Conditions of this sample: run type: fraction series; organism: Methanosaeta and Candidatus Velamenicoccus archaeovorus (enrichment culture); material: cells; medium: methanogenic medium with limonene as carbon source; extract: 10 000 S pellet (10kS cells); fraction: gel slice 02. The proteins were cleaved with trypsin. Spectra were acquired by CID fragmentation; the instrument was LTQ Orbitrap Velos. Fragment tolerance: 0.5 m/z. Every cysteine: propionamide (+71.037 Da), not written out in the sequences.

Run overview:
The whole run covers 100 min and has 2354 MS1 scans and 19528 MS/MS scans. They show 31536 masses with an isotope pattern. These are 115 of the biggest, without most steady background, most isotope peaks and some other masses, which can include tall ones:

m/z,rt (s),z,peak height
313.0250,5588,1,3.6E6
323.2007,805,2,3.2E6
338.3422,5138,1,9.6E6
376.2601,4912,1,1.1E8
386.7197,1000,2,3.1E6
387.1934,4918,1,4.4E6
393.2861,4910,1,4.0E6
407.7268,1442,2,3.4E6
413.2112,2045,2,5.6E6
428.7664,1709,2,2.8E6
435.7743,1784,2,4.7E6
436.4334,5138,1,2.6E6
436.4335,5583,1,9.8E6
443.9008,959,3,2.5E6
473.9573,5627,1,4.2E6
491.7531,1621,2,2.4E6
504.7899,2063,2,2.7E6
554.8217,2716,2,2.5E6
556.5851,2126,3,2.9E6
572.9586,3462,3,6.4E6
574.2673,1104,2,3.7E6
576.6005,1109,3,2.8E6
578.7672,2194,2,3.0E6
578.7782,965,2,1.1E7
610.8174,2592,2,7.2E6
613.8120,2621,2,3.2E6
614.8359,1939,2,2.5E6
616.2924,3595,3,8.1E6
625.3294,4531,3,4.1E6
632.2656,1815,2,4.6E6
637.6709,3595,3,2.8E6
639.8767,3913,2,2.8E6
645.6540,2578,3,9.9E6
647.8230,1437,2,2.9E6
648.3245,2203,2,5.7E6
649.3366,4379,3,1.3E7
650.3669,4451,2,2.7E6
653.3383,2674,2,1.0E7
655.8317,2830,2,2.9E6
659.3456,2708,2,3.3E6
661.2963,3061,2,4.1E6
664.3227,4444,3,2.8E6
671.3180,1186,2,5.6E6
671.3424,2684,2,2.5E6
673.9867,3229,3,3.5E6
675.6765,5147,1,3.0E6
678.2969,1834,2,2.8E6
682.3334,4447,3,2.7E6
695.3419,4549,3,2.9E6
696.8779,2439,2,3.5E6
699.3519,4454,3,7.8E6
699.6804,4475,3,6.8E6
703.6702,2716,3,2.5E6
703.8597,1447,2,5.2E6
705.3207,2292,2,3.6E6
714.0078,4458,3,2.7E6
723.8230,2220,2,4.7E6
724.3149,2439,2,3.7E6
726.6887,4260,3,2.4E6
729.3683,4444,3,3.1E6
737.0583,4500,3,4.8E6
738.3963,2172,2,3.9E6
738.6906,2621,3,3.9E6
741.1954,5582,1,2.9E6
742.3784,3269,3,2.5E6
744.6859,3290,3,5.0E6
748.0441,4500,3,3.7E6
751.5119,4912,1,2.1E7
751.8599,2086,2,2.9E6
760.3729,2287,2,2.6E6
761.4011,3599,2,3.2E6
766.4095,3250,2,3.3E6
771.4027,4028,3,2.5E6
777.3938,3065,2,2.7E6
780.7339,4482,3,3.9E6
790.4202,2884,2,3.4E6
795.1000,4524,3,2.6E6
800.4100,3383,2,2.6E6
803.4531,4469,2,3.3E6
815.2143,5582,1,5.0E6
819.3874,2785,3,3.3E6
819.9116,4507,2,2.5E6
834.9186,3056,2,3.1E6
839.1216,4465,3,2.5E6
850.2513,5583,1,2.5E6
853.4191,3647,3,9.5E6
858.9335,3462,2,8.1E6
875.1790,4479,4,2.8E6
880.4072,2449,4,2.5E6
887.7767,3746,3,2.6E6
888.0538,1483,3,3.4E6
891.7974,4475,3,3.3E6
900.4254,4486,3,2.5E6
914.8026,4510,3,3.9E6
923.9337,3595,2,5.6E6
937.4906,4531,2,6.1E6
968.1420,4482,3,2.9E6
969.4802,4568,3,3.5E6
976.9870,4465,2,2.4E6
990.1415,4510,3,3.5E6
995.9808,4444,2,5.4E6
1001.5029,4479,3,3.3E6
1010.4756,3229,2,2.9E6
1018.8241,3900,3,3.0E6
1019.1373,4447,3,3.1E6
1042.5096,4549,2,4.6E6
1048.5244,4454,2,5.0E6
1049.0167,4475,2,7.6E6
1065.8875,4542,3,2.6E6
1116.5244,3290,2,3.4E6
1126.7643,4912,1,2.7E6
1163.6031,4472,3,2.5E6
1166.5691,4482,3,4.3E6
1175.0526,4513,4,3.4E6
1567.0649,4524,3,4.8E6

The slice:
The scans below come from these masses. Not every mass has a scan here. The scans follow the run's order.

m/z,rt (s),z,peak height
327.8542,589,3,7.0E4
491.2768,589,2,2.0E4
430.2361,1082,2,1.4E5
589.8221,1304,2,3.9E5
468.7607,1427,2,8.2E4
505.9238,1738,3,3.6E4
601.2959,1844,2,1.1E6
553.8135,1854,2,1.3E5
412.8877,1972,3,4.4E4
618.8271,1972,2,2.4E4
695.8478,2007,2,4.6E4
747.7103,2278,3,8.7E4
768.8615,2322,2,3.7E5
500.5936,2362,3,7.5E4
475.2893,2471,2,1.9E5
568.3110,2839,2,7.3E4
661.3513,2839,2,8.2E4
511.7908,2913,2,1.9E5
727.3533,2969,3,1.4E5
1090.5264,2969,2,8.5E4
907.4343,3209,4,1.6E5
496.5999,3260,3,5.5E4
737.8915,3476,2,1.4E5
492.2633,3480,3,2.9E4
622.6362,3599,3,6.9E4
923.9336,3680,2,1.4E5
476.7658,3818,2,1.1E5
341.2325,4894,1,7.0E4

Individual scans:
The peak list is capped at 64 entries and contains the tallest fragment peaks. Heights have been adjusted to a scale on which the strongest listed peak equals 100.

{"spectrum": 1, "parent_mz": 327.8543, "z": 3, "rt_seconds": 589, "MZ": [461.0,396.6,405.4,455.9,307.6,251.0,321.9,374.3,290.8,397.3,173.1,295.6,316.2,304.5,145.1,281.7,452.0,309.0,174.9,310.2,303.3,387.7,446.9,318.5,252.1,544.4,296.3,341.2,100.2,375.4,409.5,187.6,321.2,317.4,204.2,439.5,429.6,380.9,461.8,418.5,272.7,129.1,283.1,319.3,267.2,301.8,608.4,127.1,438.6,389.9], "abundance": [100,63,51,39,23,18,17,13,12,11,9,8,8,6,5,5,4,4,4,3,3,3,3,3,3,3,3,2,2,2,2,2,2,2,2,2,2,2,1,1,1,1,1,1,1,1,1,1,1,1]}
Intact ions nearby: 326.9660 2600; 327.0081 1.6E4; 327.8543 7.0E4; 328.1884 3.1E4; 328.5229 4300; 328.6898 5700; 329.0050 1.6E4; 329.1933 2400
Likeliest peptide: ATQHGIAVGK
Estimated confidence: 99%
Assignments: 405.4 [y8²⁺] | 455.9 [y9²⁺] | 321.9 [precursor-H2O³⁺] | 374.3 [y4] | 173.1 [b2] | 295.6 [b6-H2O²⁺] | 145.1 [a2] | 303.3 [y3] | 544.4 [y6] | 341.2 [y7²⁺] | 375.4 [y4 isotope] | 187.6 [y4²⁺]

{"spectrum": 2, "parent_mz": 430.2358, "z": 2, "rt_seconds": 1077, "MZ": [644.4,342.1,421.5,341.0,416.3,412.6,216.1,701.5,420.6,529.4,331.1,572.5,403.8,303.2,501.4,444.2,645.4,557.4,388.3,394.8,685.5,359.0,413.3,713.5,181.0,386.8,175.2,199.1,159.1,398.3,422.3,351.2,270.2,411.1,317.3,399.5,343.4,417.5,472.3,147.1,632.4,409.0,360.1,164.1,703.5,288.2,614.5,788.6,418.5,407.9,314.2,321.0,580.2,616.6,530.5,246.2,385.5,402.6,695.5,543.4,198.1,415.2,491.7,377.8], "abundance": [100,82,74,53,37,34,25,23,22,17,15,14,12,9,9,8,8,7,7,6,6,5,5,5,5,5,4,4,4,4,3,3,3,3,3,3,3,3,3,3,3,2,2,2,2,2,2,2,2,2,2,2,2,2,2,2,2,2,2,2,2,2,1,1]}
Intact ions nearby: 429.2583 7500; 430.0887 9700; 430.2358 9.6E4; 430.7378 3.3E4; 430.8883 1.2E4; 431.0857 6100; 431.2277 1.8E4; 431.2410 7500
Likeliest peptide: SQDIIQR
Estimated confidence: 98%
Assignments: 644.4 [y5] | 421.5 [precursor-H2O²⁺] | 416.3 [y3] | 216.1 [b2] | 529.4 [y4] | 331.1 [b3] | 303.2 [y2 or a3] | 444.2 [b4] | 645.4 [y5 isotope] | 557.4 [b5] | 685.5 [b6] | 386.8 [y6²⁺] | 175.2 [y1] | 199.1 [b2-NH3] | 398.3 [y3-H2O] | 417.5 [y3 isotope] | 530.5 [y4 isotope]

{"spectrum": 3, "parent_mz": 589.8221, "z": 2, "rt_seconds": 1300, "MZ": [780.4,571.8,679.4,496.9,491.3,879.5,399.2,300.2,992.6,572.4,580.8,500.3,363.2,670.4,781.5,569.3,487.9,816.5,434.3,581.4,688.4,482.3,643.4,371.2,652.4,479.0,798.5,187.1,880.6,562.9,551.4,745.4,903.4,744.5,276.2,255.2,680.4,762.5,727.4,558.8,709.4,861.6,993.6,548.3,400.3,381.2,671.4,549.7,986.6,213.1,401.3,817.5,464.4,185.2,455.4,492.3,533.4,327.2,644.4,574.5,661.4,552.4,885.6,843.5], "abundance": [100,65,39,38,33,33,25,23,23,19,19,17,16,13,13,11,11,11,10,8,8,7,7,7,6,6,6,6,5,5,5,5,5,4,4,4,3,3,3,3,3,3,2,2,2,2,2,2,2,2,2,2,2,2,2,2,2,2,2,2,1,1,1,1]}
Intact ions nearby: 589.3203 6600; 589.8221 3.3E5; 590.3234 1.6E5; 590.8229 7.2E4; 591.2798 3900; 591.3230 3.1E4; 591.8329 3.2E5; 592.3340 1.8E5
Likeliest peptide: SVLVTSTGASTR
Estimated confidence: 99%
Assignments: 780.4 [y8] | 679.4 [y7] | 496.9 [y10²⁺] | 491.3 [y5] | 879.5 [y9] | 399.2 [b4] | 300.2 [b3] | 992.6 [y10] | 580.8 [precursor-H2O²⁺] | 500.3 [b5] | 363.2 [y3] | 670.4 [b7-H2O] | 781.5 [y8 isotope] | 569.3 [b6-H2O] | 487.9 [y10-H2O²⁺] | 816.5 [b9] | 434.3 [y4] | 688.4 [b7] | 482.3 [b5-H2O] | 371.2 [a4] | 798.5 [b9-H2O] | 187.1 [b2] | 880.6 [y9 isotope] | 745.4 [b8] | 903.4 [b10] | 276.2 [y2] | 680.4 [y7 isotope] | 762.5 [y8-H2O] | 727.4 [b8-H2O] | 861.6 [y9-H2O] | 993.6 [y10 isotope] | 400.3 [b4 isotope] | 381.2 [b4-H2O] | 986.6 [b11-H2O] | 817.5 [b9 isotope] | 492.3 [y5 isotope]

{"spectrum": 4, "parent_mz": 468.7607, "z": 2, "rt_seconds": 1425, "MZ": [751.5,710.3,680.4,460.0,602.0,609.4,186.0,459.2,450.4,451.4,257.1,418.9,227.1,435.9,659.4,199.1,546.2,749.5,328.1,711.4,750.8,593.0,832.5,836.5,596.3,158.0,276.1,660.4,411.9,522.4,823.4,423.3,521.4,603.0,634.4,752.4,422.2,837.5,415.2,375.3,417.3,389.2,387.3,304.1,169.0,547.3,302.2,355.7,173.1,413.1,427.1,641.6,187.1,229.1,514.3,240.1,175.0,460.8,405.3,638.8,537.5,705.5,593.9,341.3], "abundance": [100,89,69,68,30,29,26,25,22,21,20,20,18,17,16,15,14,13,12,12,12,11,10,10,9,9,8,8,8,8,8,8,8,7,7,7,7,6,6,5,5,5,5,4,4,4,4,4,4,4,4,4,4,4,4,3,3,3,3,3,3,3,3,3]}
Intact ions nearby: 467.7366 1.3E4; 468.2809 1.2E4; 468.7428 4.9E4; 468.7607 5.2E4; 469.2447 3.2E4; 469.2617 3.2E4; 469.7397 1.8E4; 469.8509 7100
Likeliest peptide: NAAASVYLK
Estimated confidence: 99%
Assignments: 751.5 [y7] | 680.4 [y6] | 460.0 [precursor-H2O²⁺] | 609.4 [y5] | 186.0 [b2] | 257.1 [b3] | 659.4 [b7-H2O] | 328.1 [b4] | 158.0 [a2] | 660.4 [b7-H2O isotope] | 522.4 [y4] | 423.3 [y3] | 752.4 [y7 isotope] | 415.2 [b5] | 169.0 [b2-NH3] | 229.1 [a3] | 514.3 [b6] | 240.1 [b3-NH3] | 405.3 [y3-H2O]

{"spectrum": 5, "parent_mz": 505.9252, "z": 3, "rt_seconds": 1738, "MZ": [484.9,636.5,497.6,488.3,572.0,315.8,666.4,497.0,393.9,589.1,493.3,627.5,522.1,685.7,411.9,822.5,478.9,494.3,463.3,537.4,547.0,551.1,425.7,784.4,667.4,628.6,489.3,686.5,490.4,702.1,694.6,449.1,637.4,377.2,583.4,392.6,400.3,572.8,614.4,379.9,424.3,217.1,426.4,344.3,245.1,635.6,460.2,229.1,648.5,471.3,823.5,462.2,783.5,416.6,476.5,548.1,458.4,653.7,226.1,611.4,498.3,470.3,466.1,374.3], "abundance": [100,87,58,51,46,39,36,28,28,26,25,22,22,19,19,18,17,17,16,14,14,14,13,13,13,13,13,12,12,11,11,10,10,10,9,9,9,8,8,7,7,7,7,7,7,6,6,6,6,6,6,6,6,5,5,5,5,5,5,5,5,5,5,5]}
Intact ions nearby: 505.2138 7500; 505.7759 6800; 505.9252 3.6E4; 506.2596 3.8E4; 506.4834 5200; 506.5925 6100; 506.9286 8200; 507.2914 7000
Likeliest peptide: RKDFM[Oxidation]GVELYNK
Estimated confidence: 99%
Assignments: 666.4 [y5] | 685.7 [b11²⁺] | 411.9 [y7²⁺] | 822.5 [y7] | 537.4 [y4] | 547.0 [b9²⁺] | 425.7 [b7²⁺] | 667.4 [y5 isotope] | 694.6 [b5] | 400.3 [b3] | 424.3 [y3] | 823.5 [y7 isotope]

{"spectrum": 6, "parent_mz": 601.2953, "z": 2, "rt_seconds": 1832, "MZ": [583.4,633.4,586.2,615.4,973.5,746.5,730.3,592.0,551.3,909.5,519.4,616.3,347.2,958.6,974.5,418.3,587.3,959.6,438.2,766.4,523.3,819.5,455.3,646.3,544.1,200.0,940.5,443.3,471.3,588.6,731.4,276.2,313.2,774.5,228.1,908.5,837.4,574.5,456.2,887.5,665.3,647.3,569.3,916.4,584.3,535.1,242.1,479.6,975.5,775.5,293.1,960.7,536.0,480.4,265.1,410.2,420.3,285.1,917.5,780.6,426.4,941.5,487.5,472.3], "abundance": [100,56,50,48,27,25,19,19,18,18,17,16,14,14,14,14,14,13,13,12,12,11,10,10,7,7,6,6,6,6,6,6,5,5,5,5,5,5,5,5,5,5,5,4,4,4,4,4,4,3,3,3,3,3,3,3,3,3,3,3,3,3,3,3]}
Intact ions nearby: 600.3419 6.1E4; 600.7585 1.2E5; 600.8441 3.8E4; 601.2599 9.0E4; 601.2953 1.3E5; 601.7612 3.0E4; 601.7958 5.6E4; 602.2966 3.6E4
Likeliest peptide: EYYINTAATR
Estimated confidence: 99%
Assignments: 633.4 [y6] | 615.4 [y6-H2O] | 746.5 [y7] | 551.3 [b4-H2O] | 909.5 [y8] | 519.4 [y5] | 347.2 [y3] | 418.3 [y4] | 438.2 [b3-H2O] | 766.4 [b6-H2O] | 455.3 [y8²⁺] | 276.2 [y2] | 908.5 [b8-H2O] | 837.4 [b7-H2O] | 456.2 [b3] | 665.3 [b5-H2O] | 569.3 [b4] | 293.1 [b2] | 265.1 [a2]

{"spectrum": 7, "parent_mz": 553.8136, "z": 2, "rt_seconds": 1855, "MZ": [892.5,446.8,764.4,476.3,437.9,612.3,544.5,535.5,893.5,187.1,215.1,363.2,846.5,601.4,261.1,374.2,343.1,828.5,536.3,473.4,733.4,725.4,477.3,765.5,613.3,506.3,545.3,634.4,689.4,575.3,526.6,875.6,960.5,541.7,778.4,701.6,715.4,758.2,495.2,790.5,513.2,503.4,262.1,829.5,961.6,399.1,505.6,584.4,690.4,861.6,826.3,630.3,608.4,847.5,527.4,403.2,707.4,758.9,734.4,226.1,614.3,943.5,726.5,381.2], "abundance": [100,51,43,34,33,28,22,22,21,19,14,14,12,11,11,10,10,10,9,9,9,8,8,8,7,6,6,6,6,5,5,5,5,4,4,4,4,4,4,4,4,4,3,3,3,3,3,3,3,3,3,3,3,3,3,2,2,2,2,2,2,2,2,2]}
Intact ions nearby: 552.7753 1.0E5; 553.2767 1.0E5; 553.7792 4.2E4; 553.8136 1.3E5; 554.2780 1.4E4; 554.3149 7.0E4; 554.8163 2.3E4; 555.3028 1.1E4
Likeliest peptide: unidentified

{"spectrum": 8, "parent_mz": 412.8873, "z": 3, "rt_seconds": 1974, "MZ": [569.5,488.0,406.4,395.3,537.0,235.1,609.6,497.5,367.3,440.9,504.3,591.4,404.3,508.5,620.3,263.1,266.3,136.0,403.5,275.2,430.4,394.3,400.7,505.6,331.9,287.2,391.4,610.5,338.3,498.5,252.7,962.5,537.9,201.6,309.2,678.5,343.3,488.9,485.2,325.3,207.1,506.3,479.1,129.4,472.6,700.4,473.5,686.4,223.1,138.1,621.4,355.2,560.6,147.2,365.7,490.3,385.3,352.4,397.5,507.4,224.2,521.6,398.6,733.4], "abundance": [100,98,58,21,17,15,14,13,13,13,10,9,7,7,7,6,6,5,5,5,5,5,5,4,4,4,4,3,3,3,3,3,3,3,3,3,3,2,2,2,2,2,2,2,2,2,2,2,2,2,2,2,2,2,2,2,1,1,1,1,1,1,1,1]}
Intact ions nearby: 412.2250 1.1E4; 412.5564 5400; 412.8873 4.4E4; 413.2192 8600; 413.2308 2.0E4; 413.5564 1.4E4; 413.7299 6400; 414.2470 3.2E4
Likeliest peptide: VYDELLGGDKK
Estimated confidence: 99%
Assignments: 569.5 [y10²⁺] | 488.0 [y9²⁺] | 537.0 [b10-H2O²⁺] | 235.1 [a2] | 367.3 [b6²⁺] | 504.3 [y5] | 620.3 [b5] | 263.1 [b2] | 136.0 [immonium Y] | 275.2 [y2] | 252.7 [y5²⁺] | 962.5 [b9] | 309.2 [y6²⁺] | 621.4 [b5 isotope]

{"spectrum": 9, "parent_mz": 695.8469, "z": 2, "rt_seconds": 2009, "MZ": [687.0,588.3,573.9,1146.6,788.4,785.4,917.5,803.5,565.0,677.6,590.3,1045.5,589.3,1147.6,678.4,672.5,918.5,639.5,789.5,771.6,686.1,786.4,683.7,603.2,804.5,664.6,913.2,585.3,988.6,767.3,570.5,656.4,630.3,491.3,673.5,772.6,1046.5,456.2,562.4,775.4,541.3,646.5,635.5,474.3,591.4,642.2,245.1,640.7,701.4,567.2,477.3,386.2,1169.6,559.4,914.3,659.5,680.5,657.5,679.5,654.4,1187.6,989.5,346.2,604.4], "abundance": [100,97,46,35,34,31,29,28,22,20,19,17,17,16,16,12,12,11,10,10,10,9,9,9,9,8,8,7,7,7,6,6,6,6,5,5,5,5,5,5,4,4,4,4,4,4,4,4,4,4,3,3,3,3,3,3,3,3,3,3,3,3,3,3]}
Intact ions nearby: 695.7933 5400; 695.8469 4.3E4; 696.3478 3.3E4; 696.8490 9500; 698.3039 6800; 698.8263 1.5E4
Likeliest peptide: IMTGAESLPGTEGK
Estimated confidence: 99%
Assignments: 687.0 [precursor-H2O²⁺] | 588.3 [y6] | 573.9 [y12²⁺] | 1146.6 [y12] | 788.4 [y8] | 785.4 [b8-H2O] | 917.5 [y9] | 803.5 [b8] | 565.0 [y12-H2O²⁺] | 1045.5 [y11] | 589.3 [y6 isotope] | 1147.6 [y12 isotope] | 672.5 [b7-H2O] | 918.5 [y9 isotope] | 639.5 [y13²⁺] | 789.5 [y8 isotope] | 786.4 [b8-H2O isotope] | 603.2 [b6] | 804.5 [b8 isotope] | 585.3 [b6-H2O] | 988.6 [y10] | 491.3 [y5] | 673.5 [b7-H2O isotope] | 1046.5 [y11 isotope] | 456.2 [b5-H2O] | 775.4 [a8] | 245.1 [b2] | 701.4 [y7] | 1169.6 [b12-H2O] | 1187.6 [b12] | 989.5 [y10 isotope] | 346.2 [b3]

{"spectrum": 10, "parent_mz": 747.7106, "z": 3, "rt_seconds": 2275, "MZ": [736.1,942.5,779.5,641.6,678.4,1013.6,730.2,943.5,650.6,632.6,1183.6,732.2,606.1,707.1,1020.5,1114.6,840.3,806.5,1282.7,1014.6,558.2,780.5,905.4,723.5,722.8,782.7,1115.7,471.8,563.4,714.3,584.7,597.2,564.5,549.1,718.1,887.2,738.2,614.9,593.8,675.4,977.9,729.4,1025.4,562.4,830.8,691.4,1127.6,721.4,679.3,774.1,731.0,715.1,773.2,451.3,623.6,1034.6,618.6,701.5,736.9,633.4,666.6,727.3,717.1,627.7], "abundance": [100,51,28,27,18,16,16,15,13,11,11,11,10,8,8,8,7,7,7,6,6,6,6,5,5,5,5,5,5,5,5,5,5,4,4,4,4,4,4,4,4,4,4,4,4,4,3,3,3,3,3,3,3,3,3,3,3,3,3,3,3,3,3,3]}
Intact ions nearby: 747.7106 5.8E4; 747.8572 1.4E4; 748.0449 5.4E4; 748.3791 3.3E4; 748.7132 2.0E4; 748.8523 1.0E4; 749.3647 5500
Likeliest peptide: QKVIIDNTSGATAYTDCTIR
Estimated confidence: 99%
Assignments: 942.5 [y7] | 779.5 [y6] | 641.6 [b13-H2O²⁺] | 678.4 [y5] | 1013.6 [y8] | 650.6 [b13²⁺] | 732.2 [b14²⁺] | 606.1 [b12-H2O²⁺] | 707.1 [y13-H2O²⁺] | 1114.6 [y9] | 1014.6 [y8 isotope] | 780.5 [y6 isotope] | 782.7 [b15²⁺] | 1115.7 [y9 isotope] | 563.4 [y4] | 614.9 [b12²⁺] | 1127.6 [b11] | 679.3 [y5 isotope] | 451.3 [b4-H2O]

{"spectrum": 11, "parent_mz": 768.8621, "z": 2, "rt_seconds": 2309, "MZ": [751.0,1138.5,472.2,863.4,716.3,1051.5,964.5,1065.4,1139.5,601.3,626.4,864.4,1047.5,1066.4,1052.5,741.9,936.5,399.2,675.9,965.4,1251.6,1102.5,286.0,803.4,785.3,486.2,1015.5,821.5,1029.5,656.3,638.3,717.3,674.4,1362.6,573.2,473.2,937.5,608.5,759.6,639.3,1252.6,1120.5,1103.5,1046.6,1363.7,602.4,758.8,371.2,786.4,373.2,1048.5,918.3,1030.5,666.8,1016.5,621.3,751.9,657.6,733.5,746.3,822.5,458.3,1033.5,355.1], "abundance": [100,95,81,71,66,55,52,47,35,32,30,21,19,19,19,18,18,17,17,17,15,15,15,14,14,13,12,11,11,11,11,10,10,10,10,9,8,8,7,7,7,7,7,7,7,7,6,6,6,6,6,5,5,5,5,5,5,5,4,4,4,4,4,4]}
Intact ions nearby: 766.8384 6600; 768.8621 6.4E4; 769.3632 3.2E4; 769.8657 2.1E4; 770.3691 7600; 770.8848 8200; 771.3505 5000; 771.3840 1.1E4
Likeliest peptide: GEVISSTFDEPAER
Estimated confidence: 99%
Assignments: 1138.5 [y10] | 472.2 [y4] | 863.4 [y7] | 716.3 [y6] | 1051.5 [y9] | 964.5 [y8] | 1065.4 [b10] | 1139.5 [y10 isotope] | 601.3 [y5] | 626.4 [y11²⁺] | 864.4 [y7 isotope] | 1047.5 [b10-H2O] | 1066.4 [b10 isotope] | 1052.5 [y9 isotope] | 936.5 [b9] | 399.2 [b4] | 675.9 [y12²⁺] | 965.4 [y8 isotope] | 1251.6 [y11] | 286.0 [b3] | 803.4 [b8-H2O] | 486.2 [b5] | 821.5 [b8] | 656.3 [b7-H2O] | 717.3 [y6 isotope] | 674.4 [b7] | 1362.6 [b13] | 573.2 [b6] | 473.2 [y4 isotope] | 937.5 [b9 isotope] | 1252.6 [y11 isotope] | 1120.5 [y10-H2O] | 1363.7 [b13 isotope] | 602.4 [y5 isotope] | 371.2 [a4] | 1048.5 [b10-H2O isotope] | 918.3 [b9-H2O] | 822.5 [b8 isotope] | 458.3 [a5] | 1033.5 [y9-H2O]

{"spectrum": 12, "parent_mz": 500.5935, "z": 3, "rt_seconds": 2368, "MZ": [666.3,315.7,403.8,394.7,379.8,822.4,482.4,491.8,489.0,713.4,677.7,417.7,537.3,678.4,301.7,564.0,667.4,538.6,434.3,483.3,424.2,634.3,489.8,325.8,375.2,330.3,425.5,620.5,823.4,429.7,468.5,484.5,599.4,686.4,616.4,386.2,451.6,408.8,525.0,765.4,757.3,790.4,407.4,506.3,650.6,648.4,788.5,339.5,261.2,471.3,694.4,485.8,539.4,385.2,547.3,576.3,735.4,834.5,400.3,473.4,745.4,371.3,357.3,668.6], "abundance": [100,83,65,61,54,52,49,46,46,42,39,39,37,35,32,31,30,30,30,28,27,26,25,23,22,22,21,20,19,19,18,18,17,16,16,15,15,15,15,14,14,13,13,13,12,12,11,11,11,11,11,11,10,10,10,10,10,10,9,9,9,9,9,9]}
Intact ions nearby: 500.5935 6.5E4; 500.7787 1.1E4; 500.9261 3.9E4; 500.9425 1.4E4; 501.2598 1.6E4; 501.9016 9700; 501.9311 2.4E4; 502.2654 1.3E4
Compared with scan 5, this peptide measures about 16.00 Da lighter. Recurring here: scan 5's b3, y3, y4, y5 and y7. Shifted by that mass, divided by the ion's charge: scan 5's b5 to 678.4, b7²⁺ to 417.7, b11²⁺ to 677.7.
Likeliest peptide: RKDFMGVELYNK
Estimated confidence: 99%
Assignments: 666.3 [y5] | 822.4 [y7] | 482.4 [b8²⁺] | 677.7 [b11²⁺] | 417.7 [b7²⁺] | 537.3 [y4] | 678.4 [b5] | 667.4 [y5 isotope] | 424.2 [y3] | 620.5 [b10²⁺] | 823.4 [y7 isotope] | 765.4 [y6] | 261.2 [y2] | 547.3 [b4] | 735.4 [b6] | 834.5 [b7] | 400.3 [b3]

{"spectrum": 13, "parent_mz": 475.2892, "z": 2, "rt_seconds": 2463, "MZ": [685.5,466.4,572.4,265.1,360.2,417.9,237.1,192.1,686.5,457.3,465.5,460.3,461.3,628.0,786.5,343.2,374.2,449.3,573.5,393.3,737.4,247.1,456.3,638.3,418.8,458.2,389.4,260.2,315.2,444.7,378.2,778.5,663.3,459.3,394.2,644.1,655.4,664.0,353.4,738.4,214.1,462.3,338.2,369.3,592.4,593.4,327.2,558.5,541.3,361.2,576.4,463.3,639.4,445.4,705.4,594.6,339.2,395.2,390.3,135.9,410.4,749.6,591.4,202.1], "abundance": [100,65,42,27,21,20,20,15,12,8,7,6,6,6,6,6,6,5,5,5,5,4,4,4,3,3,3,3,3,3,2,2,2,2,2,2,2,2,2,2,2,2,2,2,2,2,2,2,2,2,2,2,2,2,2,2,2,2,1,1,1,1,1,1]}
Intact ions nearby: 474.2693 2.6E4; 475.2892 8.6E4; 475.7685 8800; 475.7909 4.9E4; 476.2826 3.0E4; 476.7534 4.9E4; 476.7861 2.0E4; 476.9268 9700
Likeliest peptide: YTIVVNLK
Estimated confidence: 99%
Assignments: 685.5 [y6] | 466.4 [precursor-H2O²⁺] | 572.4 [y5] | 265.1 [b2] | 360.2 [b3-H2O] | 237.1 [a2] | 686.5 [y6 isotope] | 343.2 [y6²⁺] | 374.2 [y3] | 449.3 [a4] | 573.5 [y5 isotope] | 247.1 [b2-H2O] | 456.3 [y4-NH3] | 260.2 [y2] | 378.2 [b3] | 361.2 [b3-H2O isotope]

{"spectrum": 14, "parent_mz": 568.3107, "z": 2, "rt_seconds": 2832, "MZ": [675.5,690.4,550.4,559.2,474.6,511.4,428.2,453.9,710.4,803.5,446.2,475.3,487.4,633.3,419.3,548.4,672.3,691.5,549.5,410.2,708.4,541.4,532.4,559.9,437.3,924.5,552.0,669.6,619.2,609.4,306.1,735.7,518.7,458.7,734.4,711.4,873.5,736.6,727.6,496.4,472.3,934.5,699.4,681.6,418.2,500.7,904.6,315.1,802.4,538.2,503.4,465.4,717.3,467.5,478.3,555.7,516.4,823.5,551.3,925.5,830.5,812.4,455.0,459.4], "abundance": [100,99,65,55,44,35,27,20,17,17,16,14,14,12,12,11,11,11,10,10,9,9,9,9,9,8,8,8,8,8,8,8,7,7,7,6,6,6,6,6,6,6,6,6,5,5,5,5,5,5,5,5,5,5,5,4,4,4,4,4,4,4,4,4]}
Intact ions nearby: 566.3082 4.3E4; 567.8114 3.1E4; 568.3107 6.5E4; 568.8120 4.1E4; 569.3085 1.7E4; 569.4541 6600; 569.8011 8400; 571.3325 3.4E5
Likeliest peptide: SGSTIGTLLMR
Estimated confidence: 99%
Assignments: 690.4 [y6] | 559.2 [precursor-H2O²⁺] | 428.2 [b5-H2O] | 803.5 [y7] | 446.2 [b5] | 475.3 [a6] | 487.4 [y9-H2O²⁺] | 633.3 [y5] | 419.3 [y3] | 691.5 [y6 isotope] | 532.4 [y4] | 306.1 [y2] | 699.4 [b8-H2O] | 418.2 [a5] | 904.6 [y8] | 315.1 [b4-H2O] | 503.4 [b6] | 717.3 [b8] | 830.5 [b9] | 812.4 [b9-H2O]

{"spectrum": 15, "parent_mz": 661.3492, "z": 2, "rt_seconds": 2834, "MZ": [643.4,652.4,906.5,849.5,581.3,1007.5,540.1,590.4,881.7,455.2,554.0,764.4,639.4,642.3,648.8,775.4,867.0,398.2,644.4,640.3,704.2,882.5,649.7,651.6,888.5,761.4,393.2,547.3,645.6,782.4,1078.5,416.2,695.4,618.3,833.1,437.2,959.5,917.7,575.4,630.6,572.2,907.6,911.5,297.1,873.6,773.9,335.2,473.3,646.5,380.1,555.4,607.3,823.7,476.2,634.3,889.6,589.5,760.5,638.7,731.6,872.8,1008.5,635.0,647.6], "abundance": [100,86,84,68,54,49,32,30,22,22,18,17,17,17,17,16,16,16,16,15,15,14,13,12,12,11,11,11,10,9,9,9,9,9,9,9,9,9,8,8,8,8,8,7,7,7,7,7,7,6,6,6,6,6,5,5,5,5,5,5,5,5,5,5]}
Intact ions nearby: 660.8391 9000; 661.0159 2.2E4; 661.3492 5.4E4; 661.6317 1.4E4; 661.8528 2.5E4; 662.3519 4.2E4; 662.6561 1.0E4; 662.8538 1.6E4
Likeliest peptide: AATATGPIVFSMR
Estimated confidence: 99%
Assignments: 652.4 [precursor-H2O²⁺] | 906.5 [y8] | 849.5 [y7] | 581.3 [y11-H2O²⁺] | 1007.5 [y9] | 540.1 [y4 or y10²⁺] | 590.4 [y11²⁺] | 455.2 [b6-H2O] | 764.4 [b9-H2O] | 639.4 [y5] | 398.2 [b5-H2O] | 888.5 [y8-H2O] | 393.2 [y3] | 782.4 [b9] | 1078.5 [y10] | 416.2 [b5] | 907.6 [y8 isotope] | 911.5 [b10-H2O] | 297.1 [b4-H2O] | 473.3 [b6] | 1008.5 [y9 isotope]

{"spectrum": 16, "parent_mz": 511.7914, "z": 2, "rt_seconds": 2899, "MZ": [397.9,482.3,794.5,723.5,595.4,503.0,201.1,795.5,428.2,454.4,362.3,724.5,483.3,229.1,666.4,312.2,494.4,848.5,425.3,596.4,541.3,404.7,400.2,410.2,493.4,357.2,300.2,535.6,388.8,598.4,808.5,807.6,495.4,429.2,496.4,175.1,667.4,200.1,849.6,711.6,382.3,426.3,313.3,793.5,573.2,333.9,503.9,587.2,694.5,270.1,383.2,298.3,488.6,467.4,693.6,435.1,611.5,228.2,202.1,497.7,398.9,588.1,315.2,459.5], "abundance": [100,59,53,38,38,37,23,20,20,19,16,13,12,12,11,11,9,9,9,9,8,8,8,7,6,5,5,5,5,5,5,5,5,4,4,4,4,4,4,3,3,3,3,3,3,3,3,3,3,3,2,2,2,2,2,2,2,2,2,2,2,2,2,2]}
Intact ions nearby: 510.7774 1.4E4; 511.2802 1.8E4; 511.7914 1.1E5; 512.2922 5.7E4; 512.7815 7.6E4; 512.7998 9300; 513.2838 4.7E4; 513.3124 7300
Likeliest peptide: not identified

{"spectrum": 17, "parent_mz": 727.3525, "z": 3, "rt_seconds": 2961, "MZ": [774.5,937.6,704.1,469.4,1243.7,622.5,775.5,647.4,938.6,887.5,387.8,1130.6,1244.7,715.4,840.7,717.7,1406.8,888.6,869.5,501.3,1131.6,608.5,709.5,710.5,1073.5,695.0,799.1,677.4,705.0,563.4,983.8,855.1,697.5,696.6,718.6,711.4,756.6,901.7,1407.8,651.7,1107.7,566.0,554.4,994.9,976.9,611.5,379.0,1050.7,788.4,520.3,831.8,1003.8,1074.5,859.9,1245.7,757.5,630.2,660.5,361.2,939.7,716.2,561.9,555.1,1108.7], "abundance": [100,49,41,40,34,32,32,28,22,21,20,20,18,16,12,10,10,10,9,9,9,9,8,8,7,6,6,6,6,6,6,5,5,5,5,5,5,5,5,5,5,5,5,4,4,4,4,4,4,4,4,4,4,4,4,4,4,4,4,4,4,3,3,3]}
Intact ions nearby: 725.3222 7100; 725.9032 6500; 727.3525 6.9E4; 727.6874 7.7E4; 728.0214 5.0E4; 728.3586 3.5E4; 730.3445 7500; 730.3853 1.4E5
Likeliest peptide: SQDGLSEAVGEGIYPNTTSVR
Estimated confidence: 99%
Assignments: 774.5 [y7] | 937.6 [y8] | 704.1 [b14²⁺] | 469.4 [y8²⁺] | 1243.7 [b13] | 622.5 [b13²⁺] | 775.5 [y7 isotope] | 647.4 [y12²⁺] | 938.6 [y8 isotope] | 887.5 [b9] | 387.8 [y7²⁺] | 1130.6 [b12] | 1244.7 [b13 isotope] | 840.7 [y16²⁺] | 1406.8 [b14] | 888.6 [b9 isotope] | 869.5 [b9-H2O] | 501.3 [b5] | 1131.6 [b12 isotope] | 1073.5 [b11] | 695.0 [b14-H2O²⁺] | 677.4 [y6] | 563.4 [y5] | 1407.8 [b14 isotope] | 1107.7 [y10] | 566.0 [b12²⁺] | 554.4 [y10²⁺] | 1050.7 [y9] | 788.4 [b8] | 1003.8 [b20²⁺] | 1074.5 [b11 isotope] | 859.9 [b17²⁺] | 660.5 [y6-NH3] | 361.2 [y3] | 1108.7 [y10 isotope]

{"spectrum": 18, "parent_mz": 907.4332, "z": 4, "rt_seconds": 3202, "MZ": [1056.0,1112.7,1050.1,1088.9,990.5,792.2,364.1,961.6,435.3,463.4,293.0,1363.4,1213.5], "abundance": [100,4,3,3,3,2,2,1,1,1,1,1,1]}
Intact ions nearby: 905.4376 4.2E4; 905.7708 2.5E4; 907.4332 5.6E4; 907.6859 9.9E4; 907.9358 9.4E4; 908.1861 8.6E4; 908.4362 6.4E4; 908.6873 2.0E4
Likeliest peptide: YEAVPVSGVDNAAYYYSTYSEGKDEVPVSPNKK
Estimated confidence: 90%
Assignments: 1056.0 [y29³⁺] | 1112.7 [y10] | 1088.9 [y30³⁺] | 990.5 [y27³⁺] | 364.1 [b3] | 463.4 [b4]

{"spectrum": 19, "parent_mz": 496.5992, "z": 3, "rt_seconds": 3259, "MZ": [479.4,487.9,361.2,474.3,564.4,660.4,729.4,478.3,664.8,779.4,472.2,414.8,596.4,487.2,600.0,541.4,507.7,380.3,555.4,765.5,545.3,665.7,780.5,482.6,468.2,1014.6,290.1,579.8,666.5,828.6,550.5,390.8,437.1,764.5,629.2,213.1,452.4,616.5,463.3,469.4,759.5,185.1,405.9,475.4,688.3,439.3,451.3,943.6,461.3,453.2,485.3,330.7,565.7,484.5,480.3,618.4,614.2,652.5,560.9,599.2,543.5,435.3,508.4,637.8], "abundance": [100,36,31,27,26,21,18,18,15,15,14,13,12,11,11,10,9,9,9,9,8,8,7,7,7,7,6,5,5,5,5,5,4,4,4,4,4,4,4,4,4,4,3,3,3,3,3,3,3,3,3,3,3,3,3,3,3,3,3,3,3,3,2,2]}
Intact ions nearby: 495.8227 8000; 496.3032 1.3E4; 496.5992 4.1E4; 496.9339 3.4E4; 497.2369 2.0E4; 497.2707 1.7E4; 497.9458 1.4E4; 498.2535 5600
Likeliest peptide: LHTYTIVDAIADR
Estimated confidence: 99%
Assignments: 361.2 [y3] | 474.3 [y4] | 564.4 [b10²⁺] | 660.4 [y6] | 729.4 [b6] | 478.3 [y9-H2O²⁺] | 472.2 [b8²⁺] | 414.8 [b7²⁺] | 487.2 [y9²⁺] | 600.0 [b11²⁺] | 507.7 [b9²⁺] | 380.3 [y7²⁺] | 555.4 [b10-H2O²⁺] | 545.3 [y5] | 1014.6 [b9] | 290.1 [y2] | 828.6 [b7] | 616.5 [b5] | 759.5 [y7] | 475.4 [y4 isotope] | 943.6 [b8] | 330.7 [y6²⁺]

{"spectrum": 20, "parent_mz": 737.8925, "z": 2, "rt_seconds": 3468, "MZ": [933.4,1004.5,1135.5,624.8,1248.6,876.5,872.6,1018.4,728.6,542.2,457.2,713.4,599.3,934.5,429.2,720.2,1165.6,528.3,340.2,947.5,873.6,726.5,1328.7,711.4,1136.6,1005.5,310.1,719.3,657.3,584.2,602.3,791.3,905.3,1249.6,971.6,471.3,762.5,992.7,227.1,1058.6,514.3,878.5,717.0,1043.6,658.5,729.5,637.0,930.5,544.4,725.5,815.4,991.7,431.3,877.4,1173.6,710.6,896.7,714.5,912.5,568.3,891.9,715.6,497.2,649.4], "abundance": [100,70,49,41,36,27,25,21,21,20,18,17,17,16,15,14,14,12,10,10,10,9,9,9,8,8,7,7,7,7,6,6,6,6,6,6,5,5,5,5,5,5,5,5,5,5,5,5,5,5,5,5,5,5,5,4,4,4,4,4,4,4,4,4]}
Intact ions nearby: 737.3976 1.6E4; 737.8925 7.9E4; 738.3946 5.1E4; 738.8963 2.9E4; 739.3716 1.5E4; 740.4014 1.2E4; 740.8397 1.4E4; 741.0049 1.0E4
Likeliest peptide: SNVDSVGSALLNIGK with an M+1 precursor
Estimated confidence: 90%
Assignments: 872.6 [y9] | 873.6 [y9 isotope] | 711.4 [y7-NH3] | 657.3 [y6] | 584.2 [b6-H2O] | 602.3 [b6] | 971.6 [y10] | 1058.6 [y11] | 1043.6 [b11] | 637.0 [y13²⁺] | 930.5 [b10] | 544.4 [y5] | 815.4 [y8] | 431.3 [y4] | 1173.6 [y12] | 912.5 [b10-H2O]

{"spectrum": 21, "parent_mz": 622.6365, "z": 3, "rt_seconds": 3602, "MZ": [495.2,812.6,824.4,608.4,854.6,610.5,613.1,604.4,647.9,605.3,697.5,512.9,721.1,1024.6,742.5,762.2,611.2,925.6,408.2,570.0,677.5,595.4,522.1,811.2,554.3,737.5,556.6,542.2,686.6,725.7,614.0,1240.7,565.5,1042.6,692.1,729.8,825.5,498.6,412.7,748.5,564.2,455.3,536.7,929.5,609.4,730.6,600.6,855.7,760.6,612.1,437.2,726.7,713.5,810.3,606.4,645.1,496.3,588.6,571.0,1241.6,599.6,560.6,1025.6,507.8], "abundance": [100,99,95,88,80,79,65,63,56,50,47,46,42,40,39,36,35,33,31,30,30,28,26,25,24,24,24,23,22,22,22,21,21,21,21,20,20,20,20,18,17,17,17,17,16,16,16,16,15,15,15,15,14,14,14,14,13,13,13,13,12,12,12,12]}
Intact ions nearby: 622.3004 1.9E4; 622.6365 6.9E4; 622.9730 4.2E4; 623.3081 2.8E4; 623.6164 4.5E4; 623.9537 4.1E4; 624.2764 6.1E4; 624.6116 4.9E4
Likeliest peptide: ELTEVSHFVSEISNM[Oxidation]K
Estimated confidence: 99%
Assignments: 495.2 [y4] | 812.6 [y14²⁺] | 824.4 [y7] | 608.4 [y5] | 604.4 [y10²⁺] | 647.9 [y11²⁺] | 697.5 [y12²⁺] | 512.9 [b9-H2O²⁺] | 721.1 [b13-H2O²⁺] | 762.2 [y13²⁺] | 408.2 [y3] | 677.5 [b12-H2O²⁺] | 522.1 [b9²⁺] | 554.3 [b5-H2O] | 737.5 [y6] | 542.2 [y14³⁺] | 686.6 [b12²⁺] | 565.5 [b10²⁺] | 1042.6 [b9] | 729.8 [b13²⁺] | 825.5 [y7 isotope] | 412.7 [y7²⁺] | 455.3 [b4-H2O] | 609.4 [y5 isotope] | 496.3 [y4 isotope]

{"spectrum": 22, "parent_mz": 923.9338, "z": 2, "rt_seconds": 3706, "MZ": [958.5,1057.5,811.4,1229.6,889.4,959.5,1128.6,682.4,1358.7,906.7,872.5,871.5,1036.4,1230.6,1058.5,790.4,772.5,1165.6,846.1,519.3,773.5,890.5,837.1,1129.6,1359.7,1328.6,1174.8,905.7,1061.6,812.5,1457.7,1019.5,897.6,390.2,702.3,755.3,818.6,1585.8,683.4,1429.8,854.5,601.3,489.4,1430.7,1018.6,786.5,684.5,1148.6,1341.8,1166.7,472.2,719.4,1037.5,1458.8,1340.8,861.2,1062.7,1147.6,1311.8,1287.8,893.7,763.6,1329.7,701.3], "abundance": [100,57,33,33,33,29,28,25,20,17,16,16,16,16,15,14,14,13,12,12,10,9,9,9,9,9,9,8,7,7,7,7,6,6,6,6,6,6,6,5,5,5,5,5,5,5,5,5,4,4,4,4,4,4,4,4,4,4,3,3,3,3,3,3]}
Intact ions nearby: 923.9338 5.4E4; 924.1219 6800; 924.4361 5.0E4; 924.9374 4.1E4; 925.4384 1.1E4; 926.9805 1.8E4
Likeliest peptide: no reliable match

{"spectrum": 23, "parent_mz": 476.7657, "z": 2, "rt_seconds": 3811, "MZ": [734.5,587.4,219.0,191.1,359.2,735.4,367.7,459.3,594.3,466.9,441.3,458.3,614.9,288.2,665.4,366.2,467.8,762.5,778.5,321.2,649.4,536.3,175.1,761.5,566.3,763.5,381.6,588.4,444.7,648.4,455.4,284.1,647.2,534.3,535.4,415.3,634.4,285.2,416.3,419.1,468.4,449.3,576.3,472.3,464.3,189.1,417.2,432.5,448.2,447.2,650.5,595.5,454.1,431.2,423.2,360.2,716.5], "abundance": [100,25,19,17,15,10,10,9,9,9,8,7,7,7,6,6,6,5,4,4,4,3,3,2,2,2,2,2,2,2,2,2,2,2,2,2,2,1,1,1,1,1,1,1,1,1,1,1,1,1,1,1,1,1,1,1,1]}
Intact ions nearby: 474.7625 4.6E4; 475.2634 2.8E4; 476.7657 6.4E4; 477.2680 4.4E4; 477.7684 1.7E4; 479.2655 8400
Likeliest peptide: AFFDLALR
Estimated confidence: 99%
Assignments: 734.5 [y6] | 587.4 [y5] | 219.0 [b2] | 191.1 [a2] | 359.2 [y3] | 735.4 [y6 isotope] | 367.7 [y6²⁺] | 594.3 [b5] | 441.3 [y7²⁺] | 288.2 [y2] | 665.4 [b6] | 366.2 [b3] | 778.5 [b7] | 175.1 [y1] | 566.3 [a5] | 588.4 [y5 isotope] | 595.5 [b5 isotope] | 360.2 [y3 isotope]

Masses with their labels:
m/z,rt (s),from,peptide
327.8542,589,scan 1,ATQHGIAVGK
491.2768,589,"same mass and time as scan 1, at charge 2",ATQHGIAVGK
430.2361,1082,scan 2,SQDIIQR
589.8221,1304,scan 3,SVLVTSTGASTR
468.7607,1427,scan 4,NAAASVYLK
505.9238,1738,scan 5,RKDFM[Oxidation]GVELYNK
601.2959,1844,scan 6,EYYINTAATR
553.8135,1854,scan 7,unassigned
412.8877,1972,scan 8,VYDELLGGDKK
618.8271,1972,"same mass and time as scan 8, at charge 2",VYDELLGGDKK
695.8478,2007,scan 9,IMTGAESLPGTEGK
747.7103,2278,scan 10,QKVIIDNTSGATAYTDCTIR
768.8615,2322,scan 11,GEVISSTFDEPAER
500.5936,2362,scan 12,RKDFMGVELYNK
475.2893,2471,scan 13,YTIVVNLK
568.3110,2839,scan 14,SGSTIGTLLMR
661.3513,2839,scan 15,AATATGPIVFSMR
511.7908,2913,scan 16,unassigned
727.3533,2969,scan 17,SQDGLSEAVGEGIYPNTTSVR
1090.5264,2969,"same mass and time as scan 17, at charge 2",SQDGLSEAVGEGIYPNTTSVR
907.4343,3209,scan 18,YEAVPVSGVDNAAYYYSTYSEGKDEVPVSPNKK
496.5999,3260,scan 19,LHTYTIVDAIADR
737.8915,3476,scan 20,SNVDSVGSALLNIGK with an M+1 precursor
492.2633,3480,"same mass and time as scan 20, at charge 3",SNVDSVGSALLNIGK with an M+1 precursor
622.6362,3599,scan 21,ELTEVSHFVSEISNM[Oxidation]K
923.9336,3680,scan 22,unassigned
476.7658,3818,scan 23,AFFDLALR
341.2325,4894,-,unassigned